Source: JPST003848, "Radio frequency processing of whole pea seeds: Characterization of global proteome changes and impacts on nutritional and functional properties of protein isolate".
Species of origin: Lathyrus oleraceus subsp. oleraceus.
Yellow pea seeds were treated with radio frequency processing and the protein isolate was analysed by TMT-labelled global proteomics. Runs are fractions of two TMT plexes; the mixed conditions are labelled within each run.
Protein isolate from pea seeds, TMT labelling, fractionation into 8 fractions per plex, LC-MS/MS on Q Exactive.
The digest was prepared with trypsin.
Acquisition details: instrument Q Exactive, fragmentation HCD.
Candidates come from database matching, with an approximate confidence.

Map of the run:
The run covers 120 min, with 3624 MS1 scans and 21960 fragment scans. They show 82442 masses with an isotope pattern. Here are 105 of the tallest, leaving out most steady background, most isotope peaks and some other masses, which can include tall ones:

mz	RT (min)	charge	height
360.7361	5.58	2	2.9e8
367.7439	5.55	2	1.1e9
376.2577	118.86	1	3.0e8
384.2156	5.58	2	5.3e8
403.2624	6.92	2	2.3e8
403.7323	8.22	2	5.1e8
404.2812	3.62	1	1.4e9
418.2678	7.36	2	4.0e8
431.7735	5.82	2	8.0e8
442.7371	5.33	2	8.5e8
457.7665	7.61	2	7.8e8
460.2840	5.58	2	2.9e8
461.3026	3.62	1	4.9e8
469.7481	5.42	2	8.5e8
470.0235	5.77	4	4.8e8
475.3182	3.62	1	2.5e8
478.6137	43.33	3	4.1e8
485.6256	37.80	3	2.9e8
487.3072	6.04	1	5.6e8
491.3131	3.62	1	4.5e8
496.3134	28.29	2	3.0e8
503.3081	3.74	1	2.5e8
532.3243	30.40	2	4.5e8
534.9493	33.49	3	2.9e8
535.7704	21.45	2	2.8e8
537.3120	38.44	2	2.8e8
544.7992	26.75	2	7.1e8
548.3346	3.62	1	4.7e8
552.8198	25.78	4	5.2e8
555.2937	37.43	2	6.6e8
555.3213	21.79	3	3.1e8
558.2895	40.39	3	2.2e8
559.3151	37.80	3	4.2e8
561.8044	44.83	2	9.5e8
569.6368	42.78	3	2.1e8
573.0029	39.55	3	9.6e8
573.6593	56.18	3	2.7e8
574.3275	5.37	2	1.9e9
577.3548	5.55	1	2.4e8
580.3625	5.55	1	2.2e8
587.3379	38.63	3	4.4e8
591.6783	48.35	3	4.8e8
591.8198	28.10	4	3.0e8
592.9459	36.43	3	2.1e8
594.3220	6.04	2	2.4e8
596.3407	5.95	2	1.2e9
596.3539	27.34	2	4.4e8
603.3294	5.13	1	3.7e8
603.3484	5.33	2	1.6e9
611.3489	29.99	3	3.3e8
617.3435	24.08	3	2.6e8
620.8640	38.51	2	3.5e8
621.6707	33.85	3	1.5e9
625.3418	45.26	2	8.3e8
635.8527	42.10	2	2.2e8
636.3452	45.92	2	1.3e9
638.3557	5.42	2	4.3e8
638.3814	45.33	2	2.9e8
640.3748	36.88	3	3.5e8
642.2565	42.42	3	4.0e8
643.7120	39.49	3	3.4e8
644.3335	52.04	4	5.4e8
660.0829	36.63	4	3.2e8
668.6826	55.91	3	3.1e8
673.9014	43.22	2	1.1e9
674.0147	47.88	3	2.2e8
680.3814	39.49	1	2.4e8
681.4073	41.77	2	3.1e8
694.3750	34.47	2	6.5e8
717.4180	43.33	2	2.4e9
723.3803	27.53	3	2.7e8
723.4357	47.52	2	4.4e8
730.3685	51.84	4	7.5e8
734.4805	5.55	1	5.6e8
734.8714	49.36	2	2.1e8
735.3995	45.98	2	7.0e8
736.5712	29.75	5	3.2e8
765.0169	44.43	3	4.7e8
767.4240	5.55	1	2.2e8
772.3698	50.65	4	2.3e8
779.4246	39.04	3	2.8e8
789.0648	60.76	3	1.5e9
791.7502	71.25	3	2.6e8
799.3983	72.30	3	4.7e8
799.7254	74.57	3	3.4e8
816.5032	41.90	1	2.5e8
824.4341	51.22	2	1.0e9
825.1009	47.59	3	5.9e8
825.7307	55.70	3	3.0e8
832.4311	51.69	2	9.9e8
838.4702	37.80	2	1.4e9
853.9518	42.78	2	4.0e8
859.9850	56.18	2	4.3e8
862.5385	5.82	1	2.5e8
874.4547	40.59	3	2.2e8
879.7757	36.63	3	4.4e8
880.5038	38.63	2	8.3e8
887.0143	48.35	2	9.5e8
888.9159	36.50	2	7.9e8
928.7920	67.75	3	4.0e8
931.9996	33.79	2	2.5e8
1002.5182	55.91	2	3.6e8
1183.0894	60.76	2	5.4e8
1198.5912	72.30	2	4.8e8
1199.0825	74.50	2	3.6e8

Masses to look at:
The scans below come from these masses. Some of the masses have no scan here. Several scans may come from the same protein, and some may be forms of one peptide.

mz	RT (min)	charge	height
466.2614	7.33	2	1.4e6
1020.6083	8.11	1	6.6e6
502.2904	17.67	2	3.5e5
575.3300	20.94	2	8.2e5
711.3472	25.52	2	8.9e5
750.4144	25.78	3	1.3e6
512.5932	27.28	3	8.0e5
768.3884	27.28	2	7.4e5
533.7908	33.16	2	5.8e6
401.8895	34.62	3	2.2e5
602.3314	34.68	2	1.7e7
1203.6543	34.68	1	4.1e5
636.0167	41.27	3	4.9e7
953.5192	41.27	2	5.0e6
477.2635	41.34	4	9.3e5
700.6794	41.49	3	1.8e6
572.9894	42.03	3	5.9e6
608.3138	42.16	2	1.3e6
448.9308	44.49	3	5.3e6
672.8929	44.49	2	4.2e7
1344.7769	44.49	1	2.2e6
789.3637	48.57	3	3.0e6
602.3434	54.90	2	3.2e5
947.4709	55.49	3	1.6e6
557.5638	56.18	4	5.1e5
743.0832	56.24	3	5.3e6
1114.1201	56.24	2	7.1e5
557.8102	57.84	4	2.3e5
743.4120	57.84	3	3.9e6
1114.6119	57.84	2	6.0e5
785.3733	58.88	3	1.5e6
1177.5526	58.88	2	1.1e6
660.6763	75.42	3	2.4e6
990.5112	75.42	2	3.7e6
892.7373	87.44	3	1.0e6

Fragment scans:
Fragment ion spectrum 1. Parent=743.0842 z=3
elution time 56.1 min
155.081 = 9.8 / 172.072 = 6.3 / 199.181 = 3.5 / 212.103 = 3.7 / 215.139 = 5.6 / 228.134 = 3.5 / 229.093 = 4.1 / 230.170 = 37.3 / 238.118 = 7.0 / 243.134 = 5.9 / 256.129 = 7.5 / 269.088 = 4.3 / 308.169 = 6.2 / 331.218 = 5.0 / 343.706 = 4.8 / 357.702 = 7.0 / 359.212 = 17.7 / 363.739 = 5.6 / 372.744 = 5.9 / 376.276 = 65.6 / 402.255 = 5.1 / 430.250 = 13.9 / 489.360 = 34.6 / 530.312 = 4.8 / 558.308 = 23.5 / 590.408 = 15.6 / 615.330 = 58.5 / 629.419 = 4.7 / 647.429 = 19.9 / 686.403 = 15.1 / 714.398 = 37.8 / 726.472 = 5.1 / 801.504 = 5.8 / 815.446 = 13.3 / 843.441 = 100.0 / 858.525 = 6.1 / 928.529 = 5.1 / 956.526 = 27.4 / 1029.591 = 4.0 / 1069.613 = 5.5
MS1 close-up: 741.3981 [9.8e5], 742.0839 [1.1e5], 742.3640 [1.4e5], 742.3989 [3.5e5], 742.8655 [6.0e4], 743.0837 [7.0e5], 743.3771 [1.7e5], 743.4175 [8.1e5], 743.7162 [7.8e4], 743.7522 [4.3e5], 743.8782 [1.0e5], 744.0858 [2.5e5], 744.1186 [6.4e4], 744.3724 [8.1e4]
Ion assignments: 843.441 (b6+), 376.276 (y1+), 615.330 (b4+), 714.398 (b5+), 230.170 (tag ion), 489.360 (y2+), 956.526 (b7+), 558.308 (b3+), 647.429 (y4+), 359.212 (b1+), 590.408 (y3+), 686.403 (a5+), 430.250 (b2+), 815.446 (a6+), 155.081 (internal GP), 256.129 (internal PGT), 238.118 (internal PGT-H2O), 172.072 (internal GN), 858.525 (y7+), 243.134 (internal EI), 372.744 (y5++), 801.504 (y6+), 215.139 (internal TI), 363.739 (y5-H2O++), 1069.613 (b8+), 928.529 (a7+), 726.472 (y5-H2O+), 402.255 (a2+), 331.218 (a1+), 530.312 (a3+), 629.419 (y4-H2O+), 229.093 (internal GNG), 1029.591 (y9+), 212.103 (internal GGP)
Candidates:
1. [TMT6plex]-EAQGVEIIEGNGGPGTIK[TMT6plex] (confidence 99%)
From: ABA-responsive protein ABR17 (Q06931)

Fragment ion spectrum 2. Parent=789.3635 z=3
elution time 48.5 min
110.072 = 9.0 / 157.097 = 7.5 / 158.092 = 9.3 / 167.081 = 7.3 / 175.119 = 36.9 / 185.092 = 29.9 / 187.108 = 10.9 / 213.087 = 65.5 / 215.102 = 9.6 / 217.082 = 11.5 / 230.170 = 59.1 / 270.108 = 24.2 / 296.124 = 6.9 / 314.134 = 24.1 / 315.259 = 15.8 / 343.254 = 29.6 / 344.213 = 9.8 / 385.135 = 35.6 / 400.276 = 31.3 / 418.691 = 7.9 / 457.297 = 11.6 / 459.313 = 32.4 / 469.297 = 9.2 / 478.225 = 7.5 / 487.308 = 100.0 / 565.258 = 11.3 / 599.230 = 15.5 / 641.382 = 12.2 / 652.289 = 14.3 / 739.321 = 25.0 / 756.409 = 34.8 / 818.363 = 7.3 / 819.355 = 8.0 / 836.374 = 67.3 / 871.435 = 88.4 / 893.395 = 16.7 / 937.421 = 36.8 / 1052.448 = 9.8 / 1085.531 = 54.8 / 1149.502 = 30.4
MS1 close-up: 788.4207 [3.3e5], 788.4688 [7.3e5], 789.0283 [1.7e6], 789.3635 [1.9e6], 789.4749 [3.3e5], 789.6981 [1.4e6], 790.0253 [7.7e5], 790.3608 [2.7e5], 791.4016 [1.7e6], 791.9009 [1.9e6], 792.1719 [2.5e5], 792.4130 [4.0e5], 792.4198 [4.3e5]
Ion assignments: 487.308 (b3+), 871.435 (b7+), 836.374 (y8+), 213.087 (internal PD), 230.170 (tag ion), 1085.531 (b9+), 175.119 (y1+), 937.421 (y9+), 385.135 (internal PGDD), 756.409 (b6+), 459.313 (a3+), 400.276 (b2+), 1149.502 (y11+), 185.092 (internal SP), 343.254 (b1+), 739.321 (y7+), 270.108 (internal PGD), 314.134 (internal PDT), 315.259 (a1+), 599.230 (internal PGDDVD), 652.289 (y6+), 641.382 (b5+), 217.082 (internal DT), 565.258 (y5+), 187.108 (internal DV-CO), 1052.448 (y10+), 215.102 (internal DV), 158.092 (y1-NH3+), 469.297 (b3-H2O+), 819.355 (y8-NH3+), 418.691 (y8++), 157.097 (internal SP-CO), 478.225 (y4+), 167.081 (internal SP-H2O), 818.363 (y8-H2O+), 296.124 (internal PDT-H2O)
Candidates:
1. [TMT6plex]-LGSPGDDVDMPDTPSSSSSER picked at isotope +1 (confidence 99%)
From: Hsp70-Hsp90 organizing protein 2 (KIW84_025240, A0A9D4YIN8)

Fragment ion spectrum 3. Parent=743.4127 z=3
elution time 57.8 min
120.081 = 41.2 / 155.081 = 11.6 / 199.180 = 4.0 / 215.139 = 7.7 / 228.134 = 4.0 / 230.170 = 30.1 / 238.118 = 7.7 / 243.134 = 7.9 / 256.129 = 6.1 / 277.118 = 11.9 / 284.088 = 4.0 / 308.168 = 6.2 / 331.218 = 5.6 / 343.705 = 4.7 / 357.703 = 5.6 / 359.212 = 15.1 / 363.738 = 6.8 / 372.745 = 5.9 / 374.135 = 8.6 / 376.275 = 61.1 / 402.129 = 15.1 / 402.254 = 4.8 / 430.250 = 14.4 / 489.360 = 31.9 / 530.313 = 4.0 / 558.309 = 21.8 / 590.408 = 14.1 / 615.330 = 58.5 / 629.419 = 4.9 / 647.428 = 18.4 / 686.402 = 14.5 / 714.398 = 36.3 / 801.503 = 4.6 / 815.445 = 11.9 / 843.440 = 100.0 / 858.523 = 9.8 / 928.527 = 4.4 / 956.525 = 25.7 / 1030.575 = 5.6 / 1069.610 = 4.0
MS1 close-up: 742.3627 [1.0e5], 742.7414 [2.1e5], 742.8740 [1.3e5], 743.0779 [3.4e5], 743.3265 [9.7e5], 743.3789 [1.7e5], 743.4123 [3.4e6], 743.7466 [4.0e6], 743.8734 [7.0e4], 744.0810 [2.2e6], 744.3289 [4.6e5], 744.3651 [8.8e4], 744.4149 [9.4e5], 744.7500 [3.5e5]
Against scan 1, the neutral mass is about 0.99 Da heavier. The peaks in common include that scan's b8+, y1+, y2+, y3+, y4+, y5++, y6+ and y7+. Moved by the same mass: that scan's y9+ to 1030.575.
Ion assignments: 843.440 (b6+), 376.275 (y1+), 615.330 (b4+), 714.398 (b5+), 489.360 (y2+), 230.170 (tag ion), 956.525 (b7+), 558.309 (b3+), 647.428 (y4+), 359.212 (b1+), 686.402 (a5+), 430.250 (b2+), 590.408 (y3+), 815.445 (a6+), 155.081 (internal GP), 858.523 (y7+), 243.134 (internal EI), 215.139 (internal TI), 238.118 (internal PGT-H2O), 363.738 (y5-H2O++), 256.129 (internal PGT), 372.745 (y5++), 331.218 (a1+), 1030.575 (y9+), 629.419 (y4-H2O+), 402.254 (a2+), 801.503 (y6+), 928.527 (a7+), 530.313 (a3+), 1069.610 (b8+)
Candidates:
1. [TMT6plex]-EAQGVEIIEGN[Deamidated]GGPGTIK[TMT6plex] (confidence 95%)
From: ABA-responsive protein ABR17 (Q06931)

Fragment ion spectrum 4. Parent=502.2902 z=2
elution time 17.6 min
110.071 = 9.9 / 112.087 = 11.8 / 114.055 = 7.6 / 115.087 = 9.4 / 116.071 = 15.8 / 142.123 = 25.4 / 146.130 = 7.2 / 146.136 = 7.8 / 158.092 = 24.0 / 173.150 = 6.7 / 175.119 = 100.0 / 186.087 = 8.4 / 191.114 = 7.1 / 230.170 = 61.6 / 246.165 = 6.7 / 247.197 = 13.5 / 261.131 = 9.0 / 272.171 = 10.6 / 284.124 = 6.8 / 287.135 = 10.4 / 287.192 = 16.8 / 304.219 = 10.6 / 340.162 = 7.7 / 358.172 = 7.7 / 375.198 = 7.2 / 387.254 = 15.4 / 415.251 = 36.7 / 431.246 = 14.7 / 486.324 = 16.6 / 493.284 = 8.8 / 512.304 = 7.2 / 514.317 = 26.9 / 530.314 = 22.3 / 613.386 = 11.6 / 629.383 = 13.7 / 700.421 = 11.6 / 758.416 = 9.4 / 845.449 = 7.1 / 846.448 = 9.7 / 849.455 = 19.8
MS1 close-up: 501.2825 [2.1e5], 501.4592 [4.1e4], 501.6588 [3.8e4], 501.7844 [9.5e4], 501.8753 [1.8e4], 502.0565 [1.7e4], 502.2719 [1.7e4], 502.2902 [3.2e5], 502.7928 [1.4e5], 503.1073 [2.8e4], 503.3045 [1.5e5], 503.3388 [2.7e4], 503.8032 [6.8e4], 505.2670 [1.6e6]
Ion assignments: 175.119 (y1+), 230.170 (tag ion), 158.092 (y1-NH3+), 530.314 (b4+), 287.192 (b1+), 629.383 (b5+), 112.087 (imm. R-NH3), 493.284 (prec-H2O++), 358.172 (y3-NH3+), 375.198 (y3+), 512.304 (b4-H2O+)
Candidates:
1. [TMT6plex]-GGVSVEAR (confidence 80%)
From: Carbohydrate-binding-like fold protein (KIW84_030888, A0A9D4XPR4), if the peptide is right

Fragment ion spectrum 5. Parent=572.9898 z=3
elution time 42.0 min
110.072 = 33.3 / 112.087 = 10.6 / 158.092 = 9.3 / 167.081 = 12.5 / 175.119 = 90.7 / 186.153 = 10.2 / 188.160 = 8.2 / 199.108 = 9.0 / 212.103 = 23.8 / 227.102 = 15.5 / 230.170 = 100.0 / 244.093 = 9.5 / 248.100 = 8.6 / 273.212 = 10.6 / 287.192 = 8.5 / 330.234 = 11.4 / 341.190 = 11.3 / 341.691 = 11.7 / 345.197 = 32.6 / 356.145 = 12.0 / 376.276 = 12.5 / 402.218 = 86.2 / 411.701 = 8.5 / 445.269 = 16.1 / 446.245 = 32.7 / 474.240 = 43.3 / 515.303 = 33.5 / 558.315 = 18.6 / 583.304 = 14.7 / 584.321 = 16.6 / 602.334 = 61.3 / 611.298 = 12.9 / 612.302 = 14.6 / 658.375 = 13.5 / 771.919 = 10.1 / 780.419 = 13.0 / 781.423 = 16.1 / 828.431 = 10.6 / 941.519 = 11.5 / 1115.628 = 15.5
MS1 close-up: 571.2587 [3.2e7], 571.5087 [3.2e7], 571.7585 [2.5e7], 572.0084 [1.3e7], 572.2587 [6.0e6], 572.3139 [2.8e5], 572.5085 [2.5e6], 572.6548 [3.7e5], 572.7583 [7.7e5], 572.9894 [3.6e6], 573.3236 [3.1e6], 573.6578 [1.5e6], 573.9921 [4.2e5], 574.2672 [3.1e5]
Ion assignments: 230.170 (tag ion), 175.119 (y1+), 402.218 (b2+), 602.334 (b4+), 515.303 (b3+), 558.315 (y7++), 584.321 (b4-H2O+), 445.269 (y5++), 1115.628 (y7+), 227.102 (internal PE), 658.375 (y9++), 356.145 (internal PEE), 941.519 (internal PEELK[TMT6plex]D), 828.431 (b6+), 112.087 (imm. R-NH3), 771.919 (b10++), 158.092 (y1-NH3+), 199.108 (internal PE-CO), 287.192 (b1+)
Candidates:
1. [TMT6plex]-GDLSPEELK[TMT6plex]DR (confidence 99%)
From: Hsp70-Hsp90 organizing protein 2 (KIW84_025240, A0A9D4YIN8)

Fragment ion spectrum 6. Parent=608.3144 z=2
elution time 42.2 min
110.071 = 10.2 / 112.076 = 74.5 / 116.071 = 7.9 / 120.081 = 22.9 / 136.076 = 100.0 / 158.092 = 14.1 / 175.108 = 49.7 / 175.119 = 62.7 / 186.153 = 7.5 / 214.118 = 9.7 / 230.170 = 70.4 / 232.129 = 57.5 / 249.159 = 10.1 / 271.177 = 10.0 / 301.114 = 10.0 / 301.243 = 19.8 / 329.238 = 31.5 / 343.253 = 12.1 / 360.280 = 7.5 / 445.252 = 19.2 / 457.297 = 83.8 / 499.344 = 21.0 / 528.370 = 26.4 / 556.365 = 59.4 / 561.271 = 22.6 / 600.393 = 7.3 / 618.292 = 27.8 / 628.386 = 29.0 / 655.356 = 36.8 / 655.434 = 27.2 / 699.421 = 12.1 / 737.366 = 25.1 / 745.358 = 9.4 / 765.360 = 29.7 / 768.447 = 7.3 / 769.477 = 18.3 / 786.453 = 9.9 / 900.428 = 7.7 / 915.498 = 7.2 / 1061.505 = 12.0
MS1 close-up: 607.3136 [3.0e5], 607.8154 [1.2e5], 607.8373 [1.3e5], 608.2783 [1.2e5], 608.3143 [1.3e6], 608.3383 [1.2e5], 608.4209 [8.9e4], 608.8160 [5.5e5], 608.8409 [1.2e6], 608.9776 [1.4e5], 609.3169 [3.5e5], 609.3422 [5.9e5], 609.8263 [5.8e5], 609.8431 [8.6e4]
Ion assignments: 136.076 (imm. Y), 230.170 (tag ion), 175.119 (y1+), 655.356 (y5+), 765.360 (b5+), 618.292 (b4+), 737.366 (a5+), 120.081 (imm. F), 561.271 (b3+), 158.092 (y1-NH3+), 271.177 (y2-NH3+)
Candidates:
1. [TMT6plex]-SEDGFYIR (confidence 98%)
From: Glucose-1-phosphate adenylyltransferase (agpl1, Q43819)

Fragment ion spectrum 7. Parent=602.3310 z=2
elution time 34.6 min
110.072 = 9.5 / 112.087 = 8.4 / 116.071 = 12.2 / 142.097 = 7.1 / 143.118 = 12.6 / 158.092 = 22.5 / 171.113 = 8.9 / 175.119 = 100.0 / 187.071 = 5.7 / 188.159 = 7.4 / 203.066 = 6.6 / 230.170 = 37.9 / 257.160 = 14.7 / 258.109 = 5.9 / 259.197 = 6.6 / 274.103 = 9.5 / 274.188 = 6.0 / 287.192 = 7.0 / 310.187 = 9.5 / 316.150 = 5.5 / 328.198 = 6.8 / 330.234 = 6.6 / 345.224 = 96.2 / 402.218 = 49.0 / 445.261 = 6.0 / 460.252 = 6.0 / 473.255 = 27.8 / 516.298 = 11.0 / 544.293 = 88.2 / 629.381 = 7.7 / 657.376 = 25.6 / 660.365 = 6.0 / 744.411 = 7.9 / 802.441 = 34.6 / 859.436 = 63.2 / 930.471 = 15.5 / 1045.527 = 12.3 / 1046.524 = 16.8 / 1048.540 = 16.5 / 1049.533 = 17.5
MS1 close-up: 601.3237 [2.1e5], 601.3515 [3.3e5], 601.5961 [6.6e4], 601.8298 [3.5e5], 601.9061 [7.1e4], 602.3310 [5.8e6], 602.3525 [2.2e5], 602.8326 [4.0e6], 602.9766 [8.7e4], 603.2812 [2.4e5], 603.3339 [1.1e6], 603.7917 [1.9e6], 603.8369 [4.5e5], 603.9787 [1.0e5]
Ion assignments: 175.119 (y1+), 345.224 (y3+), 544.293 (b4+), 859.436 (b7+), 402.218 (b2+), 230.170 (tag ion), 802.441 (y8+), 473.255 (b3+), 657.376 (b5+), 158.092 (y1-NH3+), 930.471 (b8+), 257.160 (y2-NH3+), 143.118 (internal AV-CO), 516.298 (a4+), 274.103 (internal SDA), 171.113 (internal AV), 112.087 (imm. R-NH3), 744.411 (b6+), 629.381 (a5+), 287.192 (b1+), 328.198 (y3-NH3+), 259.197 (a1+), 203.066 (internal SD), 660.365 (y6+), 445.261 (a3+), 460.252 (y4+), 274.188 (y2+), 258.109 (internal DAA), 187.071 (internal DA), 316.150 (internal LSD)
Candidates:
1. [TMT6plex]-GDAALSDAVR (confidence 99%)
From: ABA-responsive protein ABR17 (Q06931)

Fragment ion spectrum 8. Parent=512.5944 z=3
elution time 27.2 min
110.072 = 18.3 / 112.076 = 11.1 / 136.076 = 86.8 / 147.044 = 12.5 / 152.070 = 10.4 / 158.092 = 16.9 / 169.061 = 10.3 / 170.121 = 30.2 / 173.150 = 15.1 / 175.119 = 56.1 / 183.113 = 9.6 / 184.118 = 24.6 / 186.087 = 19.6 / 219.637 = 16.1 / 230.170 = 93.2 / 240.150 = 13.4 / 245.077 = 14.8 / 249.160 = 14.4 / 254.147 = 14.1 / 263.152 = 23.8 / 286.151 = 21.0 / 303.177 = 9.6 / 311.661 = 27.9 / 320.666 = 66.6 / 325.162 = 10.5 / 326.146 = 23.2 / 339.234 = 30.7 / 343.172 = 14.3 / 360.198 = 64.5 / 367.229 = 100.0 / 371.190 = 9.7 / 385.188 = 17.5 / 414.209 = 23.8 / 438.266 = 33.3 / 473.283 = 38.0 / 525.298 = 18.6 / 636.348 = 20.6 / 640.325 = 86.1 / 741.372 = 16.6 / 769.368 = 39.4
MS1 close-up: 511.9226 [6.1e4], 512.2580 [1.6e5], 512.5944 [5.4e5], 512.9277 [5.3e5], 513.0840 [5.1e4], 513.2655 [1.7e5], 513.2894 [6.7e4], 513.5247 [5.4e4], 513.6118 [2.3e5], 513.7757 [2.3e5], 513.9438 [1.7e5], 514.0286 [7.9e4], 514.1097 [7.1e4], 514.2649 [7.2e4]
Ion assignments: 367.229 (b1+), 230.170 (tag ion), 136.076 (imm. Y), 640.325 (b4+), 320.666 (b4++), 360.198 (y3+), 175.119 (y1+), 769.368 (b5+), 473.283 (y4+), 438.266 (b2+), 339.234 (a1+), 311.661 (b4-H2O++), 184.118 (b1++), 263.152 (b3++), 286.151 (y2-NH3+), 636.348 (y5+), 186.087 (internal GQ), 525.298 (b3+), 110.072 (imm. H), 385.188 (b5++), 158.092 (y1-NH3+), 741.372 (a5+), 219.637 (b2++), 245.077 (internal DE), 343.172 (y3-NH3+), 254.147 (b3-H2O++), 303.177 (y2+)
Candidates:
1. [TMT6plex]-HASDEQYLGQR picked at isotope +3 (confidence 90%)
From: Lipoxygenase (KIW84_045816, A0A9D4XP66)

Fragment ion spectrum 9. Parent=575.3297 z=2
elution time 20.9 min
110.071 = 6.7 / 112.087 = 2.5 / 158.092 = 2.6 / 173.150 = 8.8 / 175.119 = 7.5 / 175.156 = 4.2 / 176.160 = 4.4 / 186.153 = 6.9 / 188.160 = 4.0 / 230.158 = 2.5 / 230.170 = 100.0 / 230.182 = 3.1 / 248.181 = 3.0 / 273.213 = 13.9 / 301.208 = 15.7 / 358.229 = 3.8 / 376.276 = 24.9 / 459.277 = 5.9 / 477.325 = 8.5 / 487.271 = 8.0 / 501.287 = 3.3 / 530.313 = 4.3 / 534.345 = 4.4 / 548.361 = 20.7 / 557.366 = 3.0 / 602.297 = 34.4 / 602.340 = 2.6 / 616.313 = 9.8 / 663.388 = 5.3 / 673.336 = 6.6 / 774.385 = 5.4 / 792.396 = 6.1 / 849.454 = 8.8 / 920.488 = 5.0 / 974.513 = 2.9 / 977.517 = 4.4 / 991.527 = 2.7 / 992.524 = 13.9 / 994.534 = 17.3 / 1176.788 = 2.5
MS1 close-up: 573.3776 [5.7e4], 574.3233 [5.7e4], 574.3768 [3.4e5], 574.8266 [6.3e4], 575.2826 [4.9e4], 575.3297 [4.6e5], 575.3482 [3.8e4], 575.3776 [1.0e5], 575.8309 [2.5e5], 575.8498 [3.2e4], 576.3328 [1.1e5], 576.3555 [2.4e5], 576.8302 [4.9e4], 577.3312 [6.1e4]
Ion assignments: 230.170 (tag ion), 602.297 (b4+), 376.276 (y1+), 548.361 (y3+), 301.208 (b1+), 273.213 (a1+), 849.454 (y6+), 477.325 (y2+), 487.271 (b3+), 673.336 (b5+), 459.277 (a3+), 774.385 (b6+), 663.388 (y4+), 358.229 (b2+)
Candidates:
1. [TMT6plex]-AGEDATK[TMT6plex] (confidence 99%)
From: serine--tRNA ligase (KIW84_064047, A0A9D5AAJ3)

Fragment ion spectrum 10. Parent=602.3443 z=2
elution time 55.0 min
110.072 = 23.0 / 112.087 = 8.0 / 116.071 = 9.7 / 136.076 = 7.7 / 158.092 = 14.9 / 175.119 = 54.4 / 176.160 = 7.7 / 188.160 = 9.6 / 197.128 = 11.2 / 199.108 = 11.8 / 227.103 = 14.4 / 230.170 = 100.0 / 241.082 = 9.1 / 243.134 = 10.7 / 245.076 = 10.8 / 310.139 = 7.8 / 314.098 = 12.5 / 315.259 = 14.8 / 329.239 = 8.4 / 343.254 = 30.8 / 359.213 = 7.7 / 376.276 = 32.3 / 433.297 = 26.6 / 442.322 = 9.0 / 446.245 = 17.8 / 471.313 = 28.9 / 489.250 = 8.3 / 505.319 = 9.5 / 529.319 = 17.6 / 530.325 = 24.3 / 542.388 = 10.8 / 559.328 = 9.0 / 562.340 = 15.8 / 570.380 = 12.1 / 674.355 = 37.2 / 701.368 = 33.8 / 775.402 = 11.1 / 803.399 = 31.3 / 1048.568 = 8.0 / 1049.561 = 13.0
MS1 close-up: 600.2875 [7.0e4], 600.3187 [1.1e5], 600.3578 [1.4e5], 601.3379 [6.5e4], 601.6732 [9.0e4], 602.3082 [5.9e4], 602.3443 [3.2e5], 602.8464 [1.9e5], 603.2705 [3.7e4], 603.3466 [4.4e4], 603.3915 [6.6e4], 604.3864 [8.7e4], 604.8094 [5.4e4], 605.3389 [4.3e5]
Ion assignments: 230.170 (tag ion), 175.119 (y1+), 674.355 (b4+), 803.399 (b5+), 530.325 (y4+), 446.245 (b2+), 158.092 (y1-NH3+), 775.402 (a5+), 559.328 (b3+), 112.087 (imm. R-NH3)
Candidates:
1. [TMT6plex]-SEIDELLR (confidence 98%)
From: Pinin/SDK/MemA protein domain-containing protein (KIW84_015800, A0A9D5BRT0)

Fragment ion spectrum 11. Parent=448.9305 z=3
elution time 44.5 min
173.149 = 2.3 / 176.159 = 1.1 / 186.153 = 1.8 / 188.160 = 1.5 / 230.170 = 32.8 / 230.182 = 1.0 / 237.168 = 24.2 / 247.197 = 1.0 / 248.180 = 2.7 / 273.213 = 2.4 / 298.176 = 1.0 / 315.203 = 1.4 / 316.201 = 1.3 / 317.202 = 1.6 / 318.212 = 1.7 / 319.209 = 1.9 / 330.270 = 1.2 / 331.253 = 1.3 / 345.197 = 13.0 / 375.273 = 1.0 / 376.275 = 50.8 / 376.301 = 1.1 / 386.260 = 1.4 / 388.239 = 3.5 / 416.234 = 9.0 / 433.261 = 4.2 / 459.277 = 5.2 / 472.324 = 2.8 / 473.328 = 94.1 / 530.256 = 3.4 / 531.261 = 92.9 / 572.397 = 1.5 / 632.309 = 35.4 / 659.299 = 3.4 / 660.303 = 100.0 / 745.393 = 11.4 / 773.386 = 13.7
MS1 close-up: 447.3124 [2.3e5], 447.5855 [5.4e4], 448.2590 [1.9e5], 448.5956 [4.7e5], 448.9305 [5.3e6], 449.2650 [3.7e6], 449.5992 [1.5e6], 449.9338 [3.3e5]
Ion assignments: 660.303 (b4+), 473.328 (y2+), 531.261 (b3+), 376.275 (y1+), 632.309 (a4+), 230.170 (tag ion), 237.168 (y2++), 773.386 (b5+), 345.197 (b1+), 745.393 (a5+), 416.234 (b2+), 388.239 (a2+), 317.202 (a1+), 572.397 (y3+)
Candidates:
1. [TMT6plex]-DADEIVPK[TMT6plex] (confidence 99%)
From: ABA-responsive protein ABR17 (Q06931)

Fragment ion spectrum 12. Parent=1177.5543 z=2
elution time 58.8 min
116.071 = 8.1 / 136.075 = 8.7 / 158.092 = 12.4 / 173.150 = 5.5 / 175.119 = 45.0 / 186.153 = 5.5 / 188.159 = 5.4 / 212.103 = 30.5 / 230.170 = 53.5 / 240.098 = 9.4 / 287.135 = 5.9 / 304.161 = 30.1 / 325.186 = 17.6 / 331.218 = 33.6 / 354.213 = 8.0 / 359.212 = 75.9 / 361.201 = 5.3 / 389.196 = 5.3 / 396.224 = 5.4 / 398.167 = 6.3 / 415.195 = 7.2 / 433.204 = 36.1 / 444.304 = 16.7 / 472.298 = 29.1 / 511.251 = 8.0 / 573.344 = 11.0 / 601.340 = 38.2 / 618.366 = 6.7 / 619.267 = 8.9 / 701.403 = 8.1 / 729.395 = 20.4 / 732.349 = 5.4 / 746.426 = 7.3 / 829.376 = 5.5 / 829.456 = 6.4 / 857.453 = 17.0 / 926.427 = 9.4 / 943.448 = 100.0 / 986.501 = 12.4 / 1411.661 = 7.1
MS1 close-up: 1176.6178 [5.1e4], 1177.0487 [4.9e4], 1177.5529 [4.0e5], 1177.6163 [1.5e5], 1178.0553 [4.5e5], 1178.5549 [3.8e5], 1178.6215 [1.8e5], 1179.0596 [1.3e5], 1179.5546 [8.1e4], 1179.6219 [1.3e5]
Ion assignments: 943.448 (y8+), 359.212 (b1+), 230.170 (tag ion), 175.119 (y1+), 601.340 (b3+), 433.204 (y3+), 331.218 (a1+), 212.103 (internal PN), 304.161 (y2+), 472.298 (b2+), 729.395 (b4+), 325.186 (internal PNL), 857.453 (b5+), 444.304 (a2+), 986.501 (b6+), 158.092 (y1-NH3+), 573.344 (a3+), 926.427 (y8-NH3+), 619.267 (y5+), 136.075 (imm. Y), 701.403 (a4+), 511.251 (internal PNLAD), 415.195 (y3-H2O+), 1411.661 (b9+), 829.456 (a5+), 287.135 (y2-NH3+), 829.376 (y7-NH3+), 396.224 (internal PNLA), 732.349 (y6+)
Candidates:
1. [TMT6plex]-ELEQQEYFDPNLADEER (confidence 99%)
From: Hsp70-Hsp90 organizing protein 2 (KIW84_025240, A0A9D4YIN8)

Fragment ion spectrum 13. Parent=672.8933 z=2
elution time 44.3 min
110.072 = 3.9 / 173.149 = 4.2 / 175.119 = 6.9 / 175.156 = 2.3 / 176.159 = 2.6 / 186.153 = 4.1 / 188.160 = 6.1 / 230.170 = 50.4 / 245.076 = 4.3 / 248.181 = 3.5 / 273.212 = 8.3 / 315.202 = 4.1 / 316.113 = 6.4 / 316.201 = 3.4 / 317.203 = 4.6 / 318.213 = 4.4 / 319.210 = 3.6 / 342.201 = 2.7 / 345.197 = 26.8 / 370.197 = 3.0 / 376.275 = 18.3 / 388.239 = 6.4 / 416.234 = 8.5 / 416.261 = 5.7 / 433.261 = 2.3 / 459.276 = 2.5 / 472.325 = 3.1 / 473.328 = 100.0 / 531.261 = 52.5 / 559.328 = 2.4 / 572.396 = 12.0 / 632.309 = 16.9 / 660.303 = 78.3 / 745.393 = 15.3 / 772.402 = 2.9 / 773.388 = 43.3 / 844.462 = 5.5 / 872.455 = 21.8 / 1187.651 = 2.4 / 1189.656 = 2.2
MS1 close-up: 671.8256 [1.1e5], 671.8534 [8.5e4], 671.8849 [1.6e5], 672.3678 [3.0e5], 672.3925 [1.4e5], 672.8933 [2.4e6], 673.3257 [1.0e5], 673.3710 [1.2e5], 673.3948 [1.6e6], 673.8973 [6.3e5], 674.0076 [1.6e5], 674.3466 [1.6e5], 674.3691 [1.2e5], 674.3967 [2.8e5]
The same neutral mass as scan 11, at another charge and at about the same time. Shared peaks include scan 11's b1+, b2+, b3+, b4+, b5+, y1+, y2+ and y3+.
Ion assignments: 473.328 (y2+), 660.303 (b4+), 531.261 (b3+), 230.170 (tag ion), 773.388 (b5+), 345.197 (b1+), 872.455 (b6+), 376.275 (y1+), 632.309 (a4+), 745.393 (a5+), 572.396 (y3+), 416.234 (b2+), 316.113 (internal ADE), 388.239 (a2+), 844.462 (a6+), 317.203 (a1+), 245.076 (internal DE), 342.201 (internal EIV)
Candidates:
1. [TMT6plex]-DADEIVPK[TMT6plex] (confidence 99%)
From: ABA-responsive protein ABR17 (Q06931)

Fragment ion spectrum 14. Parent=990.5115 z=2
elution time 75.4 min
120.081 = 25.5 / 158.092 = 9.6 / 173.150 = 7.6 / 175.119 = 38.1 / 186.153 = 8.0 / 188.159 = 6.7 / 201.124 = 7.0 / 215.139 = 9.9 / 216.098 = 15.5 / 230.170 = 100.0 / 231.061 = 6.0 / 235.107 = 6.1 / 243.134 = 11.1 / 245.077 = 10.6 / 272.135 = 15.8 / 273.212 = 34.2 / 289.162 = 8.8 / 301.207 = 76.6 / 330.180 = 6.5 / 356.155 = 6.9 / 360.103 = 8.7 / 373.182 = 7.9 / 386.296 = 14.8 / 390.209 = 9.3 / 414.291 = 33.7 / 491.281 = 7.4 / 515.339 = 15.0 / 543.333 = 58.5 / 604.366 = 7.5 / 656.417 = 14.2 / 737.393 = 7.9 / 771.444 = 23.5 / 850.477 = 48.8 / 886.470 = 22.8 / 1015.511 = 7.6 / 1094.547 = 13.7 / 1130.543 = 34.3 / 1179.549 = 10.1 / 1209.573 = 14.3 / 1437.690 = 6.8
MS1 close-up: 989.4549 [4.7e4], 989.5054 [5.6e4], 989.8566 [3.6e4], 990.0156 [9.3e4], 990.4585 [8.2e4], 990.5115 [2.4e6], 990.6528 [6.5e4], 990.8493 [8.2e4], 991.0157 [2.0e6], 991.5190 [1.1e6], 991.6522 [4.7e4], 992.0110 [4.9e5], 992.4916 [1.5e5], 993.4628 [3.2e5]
Ion assignments: 230.170 (tag ion), 301.207 (b1+), 543.333 (b3+), 850.477 (y7+), 175.119 (y1+), 1130.543 (b8+), 273.212 (a1+), 414.291 (b2+), 120.081 (imm. F), 771.444 (b5+), 886.470 (b6+), 272.135 (y2-NH3+), 216.098 (internal TN), 515.339 (a3+), 386.296 (a2+), 1209.573 (y10+), 656.417 (b4+), 1094.547 (y9+), 243.134 (internal LE), 245.077 (internal DE), 215.139 (internal LT), 158.092 (y1-NH3+), 390.209 (y3+), 289.162 (y2+), 360.103 (internal DDE), 373.182 (y3-NH3+), 737.393 (y6+), 1015.511 (b7+), 201.124 (internal IS), 1437.690 (y12+), 235.107 (internal SF), 231.061 (internal DD)
Candidates:
1. [TMT6plex]-ALELDDEDISFLTNR (confidence 99%)
From: Hsp70-Hsp90 organizing protein 2 (KIW84_025240, A0A9D4YIN8)

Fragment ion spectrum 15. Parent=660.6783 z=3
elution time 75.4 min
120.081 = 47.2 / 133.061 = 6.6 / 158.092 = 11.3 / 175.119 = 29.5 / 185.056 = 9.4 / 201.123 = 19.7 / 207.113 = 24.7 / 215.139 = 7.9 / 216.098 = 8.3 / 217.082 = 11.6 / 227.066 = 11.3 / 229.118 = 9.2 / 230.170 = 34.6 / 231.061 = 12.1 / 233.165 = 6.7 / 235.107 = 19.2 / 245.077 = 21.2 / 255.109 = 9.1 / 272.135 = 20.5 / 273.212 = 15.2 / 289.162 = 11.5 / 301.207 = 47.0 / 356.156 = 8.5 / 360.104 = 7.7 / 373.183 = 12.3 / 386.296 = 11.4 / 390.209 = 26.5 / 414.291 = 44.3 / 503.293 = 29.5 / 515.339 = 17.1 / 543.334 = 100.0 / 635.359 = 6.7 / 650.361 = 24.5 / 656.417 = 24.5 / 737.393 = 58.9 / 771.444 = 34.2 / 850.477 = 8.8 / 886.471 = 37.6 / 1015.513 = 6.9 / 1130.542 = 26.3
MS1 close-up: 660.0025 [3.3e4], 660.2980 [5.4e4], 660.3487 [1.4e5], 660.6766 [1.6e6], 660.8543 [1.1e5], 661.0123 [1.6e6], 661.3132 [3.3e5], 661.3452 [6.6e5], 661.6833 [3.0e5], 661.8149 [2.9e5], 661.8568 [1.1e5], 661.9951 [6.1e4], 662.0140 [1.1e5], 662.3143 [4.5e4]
Same neutral mass as scan 14, in a different charge state and at about the same time. Recurring here: scan 14's b6+, b7+, b8+, y1+, y2+, y3+, y6+ and y7+.
Ion assignments: 543.334 (b3+), 737.393 (y6+), 120.081 (imm. F), 301.207 (b1+), 414.291 (b2+), 886.471 (b6+), 230.170 (tag ion), 771.444 (b5+), 503.293 (y4+), 175.119 (y1+), 390.209 (y3+), 1130.542 (b8+), 207.113 (internal SF-CO), 650.361 (y5+), 656.417 (b4+), 245.077 (internal DE), 272.135 (y2-NH3+), 201.123 (internal IS), 235.107 (internal SF), 515.339 (a3+), 273.212 (a1+), 373.183 (y3-NH3+), 231.061 (internal DD), 217.082 (internal DE-CO), 289.162 (y2+), 386.296 (a2+), 158.092 (y1-NH3+), 227.066 (internal DE-H2O), 229.118 (internal LD), 850.477 (y7+), 216.098 (internal TN), 215.139 (internal LT), 360.104 (internal DDE), 1015.513 (b7+)
Candidates:
1. [TMT6plex]-ALELDDEDISFLTNR (confidence 99%)
From: Hsp70-Hsp90 organizing protein 2 (KIW84_025240, A0A9D4YIN8)

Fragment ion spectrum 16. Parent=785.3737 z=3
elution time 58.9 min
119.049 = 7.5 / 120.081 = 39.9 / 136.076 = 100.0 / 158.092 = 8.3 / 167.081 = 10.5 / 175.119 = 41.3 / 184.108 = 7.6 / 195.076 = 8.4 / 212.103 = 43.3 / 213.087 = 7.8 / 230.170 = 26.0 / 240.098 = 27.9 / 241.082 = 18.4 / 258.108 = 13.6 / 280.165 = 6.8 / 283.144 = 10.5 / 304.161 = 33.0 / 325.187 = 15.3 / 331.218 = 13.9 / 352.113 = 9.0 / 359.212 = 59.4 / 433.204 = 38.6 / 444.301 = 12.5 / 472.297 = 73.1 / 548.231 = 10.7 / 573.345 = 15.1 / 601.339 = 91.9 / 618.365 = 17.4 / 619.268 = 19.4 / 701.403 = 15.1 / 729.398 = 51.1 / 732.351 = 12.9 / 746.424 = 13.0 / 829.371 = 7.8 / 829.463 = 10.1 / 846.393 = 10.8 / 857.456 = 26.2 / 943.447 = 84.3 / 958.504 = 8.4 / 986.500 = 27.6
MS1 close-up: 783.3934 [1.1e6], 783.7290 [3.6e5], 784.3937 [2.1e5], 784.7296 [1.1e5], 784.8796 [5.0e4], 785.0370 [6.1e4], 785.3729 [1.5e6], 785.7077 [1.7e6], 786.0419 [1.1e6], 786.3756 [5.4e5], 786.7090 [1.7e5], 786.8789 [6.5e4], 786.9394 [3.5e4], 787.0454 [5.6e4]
Same neutral mass as scan 12, at another charge and at about the same time. The peaks in common include scan 12's b5+, b6+, y1+, y2+, y3+, y5+, y6+ and y8+.
Ion assignments: 136.076 (imm. Y), 601.339 (b3+), 943.447 (y8+), 472.297 (b2+), 359.212 (b1+), 729.398 (b4+), 212.103 (internal PN), 175.119 (y1+), 120.081 (imm. F), 433.204 (y3+), 304.161 (y2+), 240.098 (internal EQ-H2O), 986.500 (b6+), 857.456 (b5+), 230.170 (tag ion), 619.268 (y5+), 325.187 (internal PNL), 701.403 (a4+), 573.345 (a3+), 331.218 (a1+), 258.108 (internal EQ), 732.351 (y6+), 444.301 (a2+), 846.393 (y7+), 548.231 (y4+), 829.463 (a5+), 958.504 (a6+), 158.092 (y1-NH3+), 213.087 (internal DP), 829.371 (y7-NH3+), 184.108 (internal PN-CO)
Candidates:
1. [TMT6plex]-ELEQQEYFDPNLADEER (confidence 99%)
From: Hsp70-Hsp90 organizing protein 2 (KIW84_025240, A0A9D4YIN8)

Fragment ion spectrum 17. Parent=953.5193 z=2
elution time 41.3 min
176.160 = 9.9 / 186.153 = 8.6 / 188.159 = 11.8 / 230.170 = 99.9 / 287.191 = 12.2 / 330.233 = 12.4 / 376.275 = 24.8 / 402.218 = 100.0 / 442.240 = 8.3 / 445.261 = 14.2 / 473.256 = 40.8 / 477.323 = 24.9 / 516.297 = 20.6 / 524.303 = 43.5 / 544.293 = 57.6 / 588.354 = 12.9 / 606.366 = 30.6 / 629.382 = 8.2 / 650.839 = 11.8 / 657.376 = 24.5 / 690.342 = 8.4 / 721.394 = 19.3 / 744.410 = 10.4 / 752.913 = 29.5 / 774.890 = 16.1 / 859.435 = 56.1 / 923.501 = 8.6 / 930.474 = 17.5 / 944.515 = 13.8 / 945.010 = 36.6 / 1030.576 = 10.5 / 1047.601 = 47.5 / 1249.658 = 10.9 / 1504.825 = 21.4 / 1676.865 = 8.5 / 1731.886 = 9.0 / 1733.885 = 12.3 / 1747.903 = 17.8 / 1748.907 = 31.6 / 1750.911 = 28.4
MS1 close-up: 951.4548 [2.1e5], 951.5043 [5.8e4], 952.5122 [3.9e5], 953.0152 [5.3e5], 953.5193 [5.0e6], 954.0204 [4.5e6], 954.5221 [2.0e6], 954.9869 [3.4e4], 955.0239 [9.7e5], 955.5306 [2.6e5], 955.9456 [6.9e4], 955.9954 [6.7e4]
Against scan 7, the neutral mass is about 702.38 Da heavier. Recurring here: that scan's b1+, b2+, b3+, b4+, b5+, b6+, b7+ and b8+. Shifted by that mass: scan 7's y3+ to 1047.601 (y7+ here), y8+ to 1504.825 (y12+ here).
Ion assignments: 402.218 (b2+), 230.170 (tag ion), 544.293 (b4+), 859.435 (b7+), 1047.601 (y7+), 524.303 (y7++), 473.256 (b3+), 945.010 (prec-NH3++), 606.366 (y3+), 752.913 (y12++), 477.323 (y2+), 376.275 (y1+), 657.376 (b5+), 1504.825 (y12+), 516.297 (a4+), 721.394 (y4+), 930.474 (b8+), 445.261 (a3+), 944.515 (prec-H2O++), 588.354 (y3-H2O+), 287.191 (b1+), 650.839 (b11++), 1249.658 (y9+), 1030.576 (y7-NH3+), 744.410 (b6+), 442.240 (internal DAVR), 629.382 (a5+)
Candidates:
1. [TMT6plex]-GDAALSDAVRDETK[TMT6plex] (confidence 99%)
From: ABA-responsive protein ABR17 (Q06931)

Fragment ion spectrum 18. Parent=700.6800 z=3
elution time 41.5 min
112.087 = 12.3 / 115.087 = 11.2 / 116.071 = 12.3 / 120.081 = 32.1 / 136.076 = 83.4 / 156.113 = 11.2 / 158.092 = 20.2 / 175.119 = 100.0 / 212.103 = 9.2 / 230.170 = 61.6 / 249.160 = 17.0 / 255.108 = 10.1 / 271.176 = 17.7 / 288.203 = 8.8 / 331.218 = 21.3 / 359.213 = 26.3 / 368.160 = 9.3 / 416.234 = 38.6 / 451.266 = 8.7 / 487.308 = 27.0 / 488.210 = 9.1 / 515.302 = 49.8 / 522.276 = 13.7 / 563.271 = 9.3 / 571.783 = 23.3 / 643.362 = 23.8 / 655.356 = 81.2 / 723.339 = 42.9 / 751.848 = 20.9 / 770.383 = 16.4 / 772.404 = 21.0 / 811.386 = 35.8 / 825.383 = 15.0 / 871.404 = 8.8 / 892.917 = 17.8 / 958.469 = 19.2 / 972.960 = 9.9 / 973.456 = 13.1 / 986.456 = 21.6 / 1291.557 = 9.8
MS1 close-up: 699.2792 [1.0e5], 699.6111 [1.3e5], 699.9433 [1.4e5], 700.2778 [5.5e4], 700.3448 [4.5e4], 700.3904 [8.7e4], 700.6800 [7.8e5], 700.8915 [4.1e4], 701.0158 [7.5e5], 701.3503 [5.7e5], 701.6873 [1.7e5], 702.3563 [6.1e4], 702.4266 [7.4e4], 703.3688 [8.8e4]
Ion assignments: 175.119 (y1+), 136.076 (imm. Y), 655.356 (y5+), 230.170 (tag ion), 515.302 (b3+), 723.339 (b11++), 416.234 (b2+), 120.081 (imm. F), 487.308 (a3+), 359.213 (b1+), 643.362 (b4+), 571.783 (y9++), 986.456 (y8+), 331.218 (a1+), 772.404 (b5+), 751.848 (b12++), 158.092 (y1-NH3+), 958.469 (b7+), 271.176 (y2-NH3+), 770.383 (y6+), 825.383 (b13++), 112.087 (imm. R-NH3), 563.271 (y9-NH3++), 368.160 (internal GFY), 488.210 (internal DRSE), 871.404 (y15++), 288.203 (y2+), 451.266 (y3+)
Candidates:
1. [TMT6plex]-EGVQEADRSEDGFYIR (confidence 99%)
From: Glucose-1-phosphate adenylyltransferase (agpl1, Q43819)

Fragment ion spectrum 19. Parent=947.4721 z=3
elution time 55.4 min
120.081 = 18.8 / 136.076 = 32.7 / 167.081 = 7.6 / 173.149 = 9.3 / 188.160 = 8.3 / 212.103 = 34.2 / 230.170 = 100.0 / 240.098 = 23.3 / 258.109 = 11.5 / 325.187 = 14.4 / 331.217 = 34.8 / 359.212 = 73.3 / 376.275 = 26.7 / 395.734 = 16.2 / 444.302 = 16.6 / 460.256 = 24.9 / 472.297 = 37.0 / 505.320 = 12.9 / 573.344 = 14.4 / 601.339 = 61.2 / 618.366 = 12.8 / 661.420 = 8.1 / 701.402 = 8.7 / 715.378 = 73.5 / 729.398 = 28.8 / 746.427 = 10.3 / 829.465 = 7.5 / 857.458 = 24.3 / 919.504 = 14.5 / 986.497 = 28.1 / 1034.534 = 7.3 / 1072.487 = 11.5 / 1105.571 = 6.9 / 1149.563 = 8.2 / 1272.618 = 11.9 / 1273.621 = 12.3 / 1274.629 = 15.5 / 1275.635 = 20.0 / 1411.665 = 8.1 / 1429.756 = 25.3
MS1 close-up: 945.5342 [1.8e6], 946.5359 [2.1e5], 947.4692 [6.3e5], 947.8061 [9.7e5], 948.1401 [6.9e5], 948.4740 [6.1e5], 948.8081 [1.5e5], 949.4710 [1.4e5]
Against scan 16, the neutral mass is about 486.30 Da heavier. Recurring here: that scan's b1+, b2+, b3+, b4+, b5+ and b6+. Shifted by that mass: that scan's y1+ to 661.420 (y3+ here), y3+ to 919.504 (y5+ here), y4+ to 1034.534 (y6+ here), y5+ to 1105.571 (y7+ here), y8+ to 1429.756 (y10+ here).
Ion assignments: 230.170 (tag ion), 715.378 (y10++), 359.212 (b1+), 601.339 (b3+), 472.297 (b2+), 331.217 (y3++), 212.103 (internal PN), 136.076 (imm. Y), 729.398 (b4+), 986.497 (b6+), 376.275 (y1+), 1429.756 (y10+), 460.256 (y5++), 857.458 (b5+), 240.098 (internal EQ-H2O), 120.081 (imm. F), 444.302 (a2+), 395.734 (y4++), 919.504 (y5+), 573.344 (a3+), 325.187 (internal PNL), 505.320 (y2+), 258.109 (internal EQ), 701.402 (a4+), 1149.563 (b7+), 1411.665 (b9+), 661.420 (y3+), 829.465 (a5+), 1034.534 (y6+), 1105.571 (y7+)
Candidates:
1. [TMT6plex]-ELEQQEYFDPNLADEEREK[TMT6plex] (confidence 99%)
From: Hsp70-Hsp90 organizing protein 2 (KIW84_025240, A0A9D4YIN8)

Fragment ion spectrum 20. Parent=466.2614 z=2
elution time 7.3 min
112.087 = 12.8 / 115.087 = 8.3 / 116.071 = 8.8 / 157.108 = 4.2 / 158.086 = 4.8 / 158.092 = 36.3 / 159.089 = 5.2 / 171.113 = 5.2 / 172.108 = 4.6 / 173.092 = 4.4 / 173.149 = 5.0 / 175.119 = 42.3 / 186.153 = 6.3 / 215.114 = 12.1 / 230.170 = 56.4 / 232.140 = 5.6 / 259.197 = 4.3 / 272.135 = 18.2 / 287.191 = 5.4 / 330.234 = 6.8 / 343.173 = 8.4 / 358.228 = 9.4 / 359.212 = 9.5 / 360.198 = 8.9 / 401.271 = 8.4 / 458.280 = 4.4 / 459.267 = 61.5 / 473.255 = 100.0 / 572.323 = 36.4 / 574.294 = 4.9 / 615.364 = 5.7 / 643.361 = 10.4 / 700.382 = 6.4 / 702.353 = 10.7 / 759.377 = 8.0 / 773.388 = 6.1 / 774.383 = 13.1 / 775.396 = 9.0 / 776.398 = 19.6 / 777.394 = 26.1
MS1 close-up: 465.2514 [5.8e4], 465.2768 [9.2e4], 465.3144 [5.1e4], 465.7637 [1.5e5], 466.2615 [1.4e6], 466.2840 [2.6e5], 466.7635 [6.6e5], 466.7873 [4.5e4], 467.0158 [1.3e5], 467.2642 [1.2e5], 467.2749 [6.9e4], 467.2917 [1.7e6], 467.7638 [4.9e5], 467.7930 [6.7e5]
Ion assignments: 473.255 (b3+), 459.267 (y5+), 230.170 (tag ion), 175.119 (y1+), 572.323 (b4+), 158.092 (y1-NH3+), 272.135 (y3-NH3+), 112.087 (imm. R-NH3), 215.114 (y2-NH3+), 643.361 (b5+), 358.228 (b2+), 360.198 (y4+), 343.173 (y4-NH3+), 330.234 (a2+), 700.382 (b6+), 615.364 (a5+), 232.140 (y2+), 287.191 (b1+), 171.113 (internal VA), 574.294 (y6+), 259.197 (a1+), 157.108 (y1-H2O+)
Candidates:
1. [TMT6plex]-GADVAGGR (confidence 99%)
From: serine--tRNA ligase (KIW84_064047, A0A9D5AAJ3)

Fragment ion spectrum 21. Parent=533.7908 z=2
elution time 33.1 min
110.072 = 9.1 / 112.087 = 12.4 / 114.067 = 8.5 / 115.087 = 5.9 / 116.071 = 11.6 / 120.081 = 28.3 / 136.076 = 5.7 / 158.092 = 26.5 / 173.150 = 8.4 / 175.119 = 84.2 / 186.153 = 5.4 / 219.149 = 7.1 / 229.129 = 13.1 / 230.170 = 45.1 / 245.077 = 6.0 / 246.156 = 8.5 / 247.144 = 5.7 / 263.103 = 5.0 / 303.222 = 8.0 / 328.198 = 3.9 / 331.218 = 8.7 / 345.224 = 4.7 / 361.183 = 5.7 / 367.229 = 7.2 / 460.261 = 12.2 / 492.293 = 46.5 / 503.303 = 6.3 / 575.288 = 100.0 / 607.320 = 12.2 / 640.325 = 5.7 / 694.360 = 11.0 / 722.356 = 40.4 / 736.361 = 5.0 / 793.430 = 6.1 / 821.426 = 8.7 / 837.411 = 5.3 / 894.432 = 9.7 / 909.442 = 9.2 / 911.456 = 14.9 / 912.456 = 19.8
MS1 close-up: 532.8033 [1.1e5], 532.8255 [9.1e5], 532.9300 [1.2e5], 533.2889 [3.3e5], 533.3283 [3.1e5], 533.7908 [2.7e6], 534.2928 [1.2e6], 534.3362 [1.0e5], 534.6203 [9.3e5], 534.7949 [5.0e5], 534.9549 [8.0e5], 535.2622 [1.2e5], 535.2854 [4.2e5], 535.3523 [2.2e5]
Ion assignments: 575.288 (b3+), 175.119 (y1+), 492.293 (y4+), 230.170 (tag ion), 722.356 (b4+), 120.081 (imm. F), 158.092 (y1-NH3+), 229.129 (y2-NH3+), 112.087 (imm. R-NH3), 460.261 (b2+), 607.320 (y5+), 694.360 (a4+), 331.218 (b1+), 821.426 (b5+), 246.156 (y2+), 303.222 (a1+), 219.149 (internal FV-CO), 793.430 (a5+), 245.077 (internal ED), 247.144 (internal FV), 736.361 (y6+), 263.103 (internal DF), 345.224 (y3+), 328.198 (y3-NH3+)
Candidates:
1. [TMT6plex]-TEDFVAR (confidence 99%)
From: Enoyl reductase (ER) domain-containing protein (KIW84_015518, A0A9D5BR15)

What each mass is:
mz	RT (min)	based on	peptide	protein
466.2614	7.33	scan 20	[TMT6plex]-GADVAGGR	serine--tRNA ligase (A0A9D5AAJ3)
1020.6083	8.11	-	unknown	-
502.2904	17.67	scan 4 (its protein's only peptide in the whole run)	[TMT6plex]-GGVSVEAR (uncertain)	Carbohydrate-binding-like fold protein (A0A9D4XPR4), if the peptide is right (rests on one peptide)
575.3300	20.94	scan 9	[TMT6plex]-AGEDATK[TMT6plex]	serine--tRNA ligase (A0A9D5AAJ3)
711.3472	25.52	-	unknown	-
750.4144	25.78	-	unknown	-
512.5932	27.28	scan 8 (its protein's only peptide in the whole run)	[TMT6plex]-HASDEQYLGQR picked at isotope +3	Lipoxygenase (A0A9D4XP66) (rests on one peptide)
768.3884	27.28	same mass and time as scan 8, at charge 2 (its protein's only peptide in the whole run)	[TMT6plex]-HASDEQYLGQR picked at isotope +3	Lipoxygenase (A0A9D4XP66) (rests on one peptide)
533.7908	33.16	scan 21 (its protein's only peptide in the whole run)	[TMT6plex]-TEDFVAR	Enoyl reductase (ER) domain-containing protein (A0A9D5BR15) (rests on one peptide)
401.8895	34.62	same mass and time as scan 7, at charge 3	[TMT6plex]-GDAALSDAVR	ABA-responsive protein ABR17 (Q06931)
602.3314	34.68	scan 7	[TMT6plex]-GDAALSDAVR	ABA-responsive protein ABR17 (Q06931)
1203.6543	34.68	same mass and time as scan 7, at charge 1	[TMT6plex]-GDAALSDAVR	ABA-responsive protein ABR17 (Q06931)
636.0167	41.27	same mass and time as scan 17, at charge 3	[TMT6plex]-GDAALSDAVRDETK[TMT6plex]	ABA-responsive protein ABR17 (Q06931)
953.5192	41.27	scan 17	[TMT6plex]-GDAALSDAVRDETK[TMT6plex]	ABA-responsive protein ABR17 (Q06931)
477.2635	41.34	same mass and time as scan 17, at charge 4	[TMT6plex]-GDAALSDAVRDETK[TMT6plex]	ABA-responsive protein ABR17 (Q06931)
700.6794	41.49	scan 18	[TMT6plex]-EGVQEADRSEDGFYIR	agpl1
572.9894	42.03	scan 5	[TMT6plex]-GDLSPEELK[TMT6plex]DR	Hsp70-Hsp90 organizing protein 2 (A0A9D4YIN8)
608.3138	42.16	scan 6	[TMT6plex]-SEDGFYIR	agpl1
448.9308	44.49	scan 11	[TMT6plex]-DADEIVPK[TMT6plex]	ABA-responsive protein ABR17 (Q06931)
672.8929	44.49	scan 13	[TMT6plex]-DADEIVPK[TMT6plex]	ABA-responsive protein ABR17 (Q06931)
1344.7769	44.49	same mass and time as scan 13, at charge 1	[TMT6plex]-DADEIVPK[TMT6plex]	ABA-responsive protein ABR17 (Q06931)
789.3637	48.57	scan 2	[TMT6plex]-LGSPGDDVDMPDTPSSSSSER picked at isotope +1	Hsp70-Hsp90 organizing protein 2 (A0A9D4YIN8)
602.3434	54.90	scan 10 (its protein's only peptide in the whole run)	[TMT6plex]-SEIDELLR	Pinin/SDK/MemA protein domain-containing protein (A0A9D5BRT0) (rests on one peptide)
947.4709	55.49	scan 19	[TMT6plex]-ELEQQEYFDPNLADEEREK[TMT6plex]	Hsp70-Hsp90 organizing protein 2 (A0A9D4YIN8)
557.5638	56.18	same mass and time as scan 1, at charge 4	[TMT6plex]-EAQGVEIIEGNGGPGTIK[TMT6plex]	ABA-responsive protein ABR17 (Q06931)
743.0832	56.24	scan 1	[TMT6plex]-EAQGVEIIEGNGGPGTIK[TMT6plex]	ABA-responsive protein ABR17 (Q06931)
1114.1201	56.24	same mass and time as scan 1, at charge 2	[TMT6plex]-EAQGVEIIEGNGGPGTIK[TMT6plex]	ABA-responsive protein ABR17 (Q06931)
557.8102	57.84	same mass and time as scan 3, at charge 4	[TMT6plex]-EAQGVEIIEGN[Deamidated]GGPGTIK[TMT6plex]	ABA-responsive protein ABR17 (Q06931)
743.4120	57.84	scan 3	[TMT6plex]-EAQGVEIIEGN[Deamidated]GGPGTIK[TMT6plex]	ABA-responsive protein ABR17 (Q06931)
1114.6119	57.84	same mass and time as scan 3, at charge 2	[TMT6plex]-EAQGVEIIEGN[Deamidated]GGPGTIK[TMT6plex]	ABA-responsive protein ABR17 (Q06931)
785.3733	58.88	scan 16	[TMT6plex]-ELEQQEYFDPNLADEER	Hsp70-Hsp90 organizing protein 2 (A0A9D4YIN8)
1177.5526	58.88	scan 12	[TMT6plex]-ELEQQEYFDPNLADEER	Hsp70-Hsp90 organizing protein 2 (A0A9D4YIN8)
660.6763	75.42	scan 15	[TMT6plex]-ALELDDEDISFLTNR	Hsp70-Hsp90 organizing protein 2 (A0A9D4YIN8)
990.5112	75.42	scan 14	[TMT6plex]-ALELDDEDISFLTNR	Hsp70-Hsp90 organizing protein 2 (A0A9D4YIN8)
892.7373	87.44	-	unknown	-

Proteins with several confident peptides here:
- Scans 1, 3, 7, 11, 13 and 17: 4 peptides of ABA-responsive protein ABR17 (Q06931). These scans cover residues 26-33, 37-54 and 124-137 of its 157 residues.
- Scans 2, 5, 12, 14, 15, 16 and 19: 5 peptides of Hsp70-Hsp90 organizing protein 2 (KIW84_025240, A0A9D4YIN8). These scans cover residues 195-215, 278-292, 379-397 and 512-522 of its 580 residues.
- Scans 6 and 18: 2 peptides of Glucose-1-phosphate adenylyltransferase (agpl1, Q43819). These scans cover residues 477-492 of its 510 residues.
- Scans 9 and 20: 2 peptides of serine--tRNA ligase (KIW84_064047, A0A9D5AAJ3). These scans cover residues 69-75 and 158-165 of its 446 residues.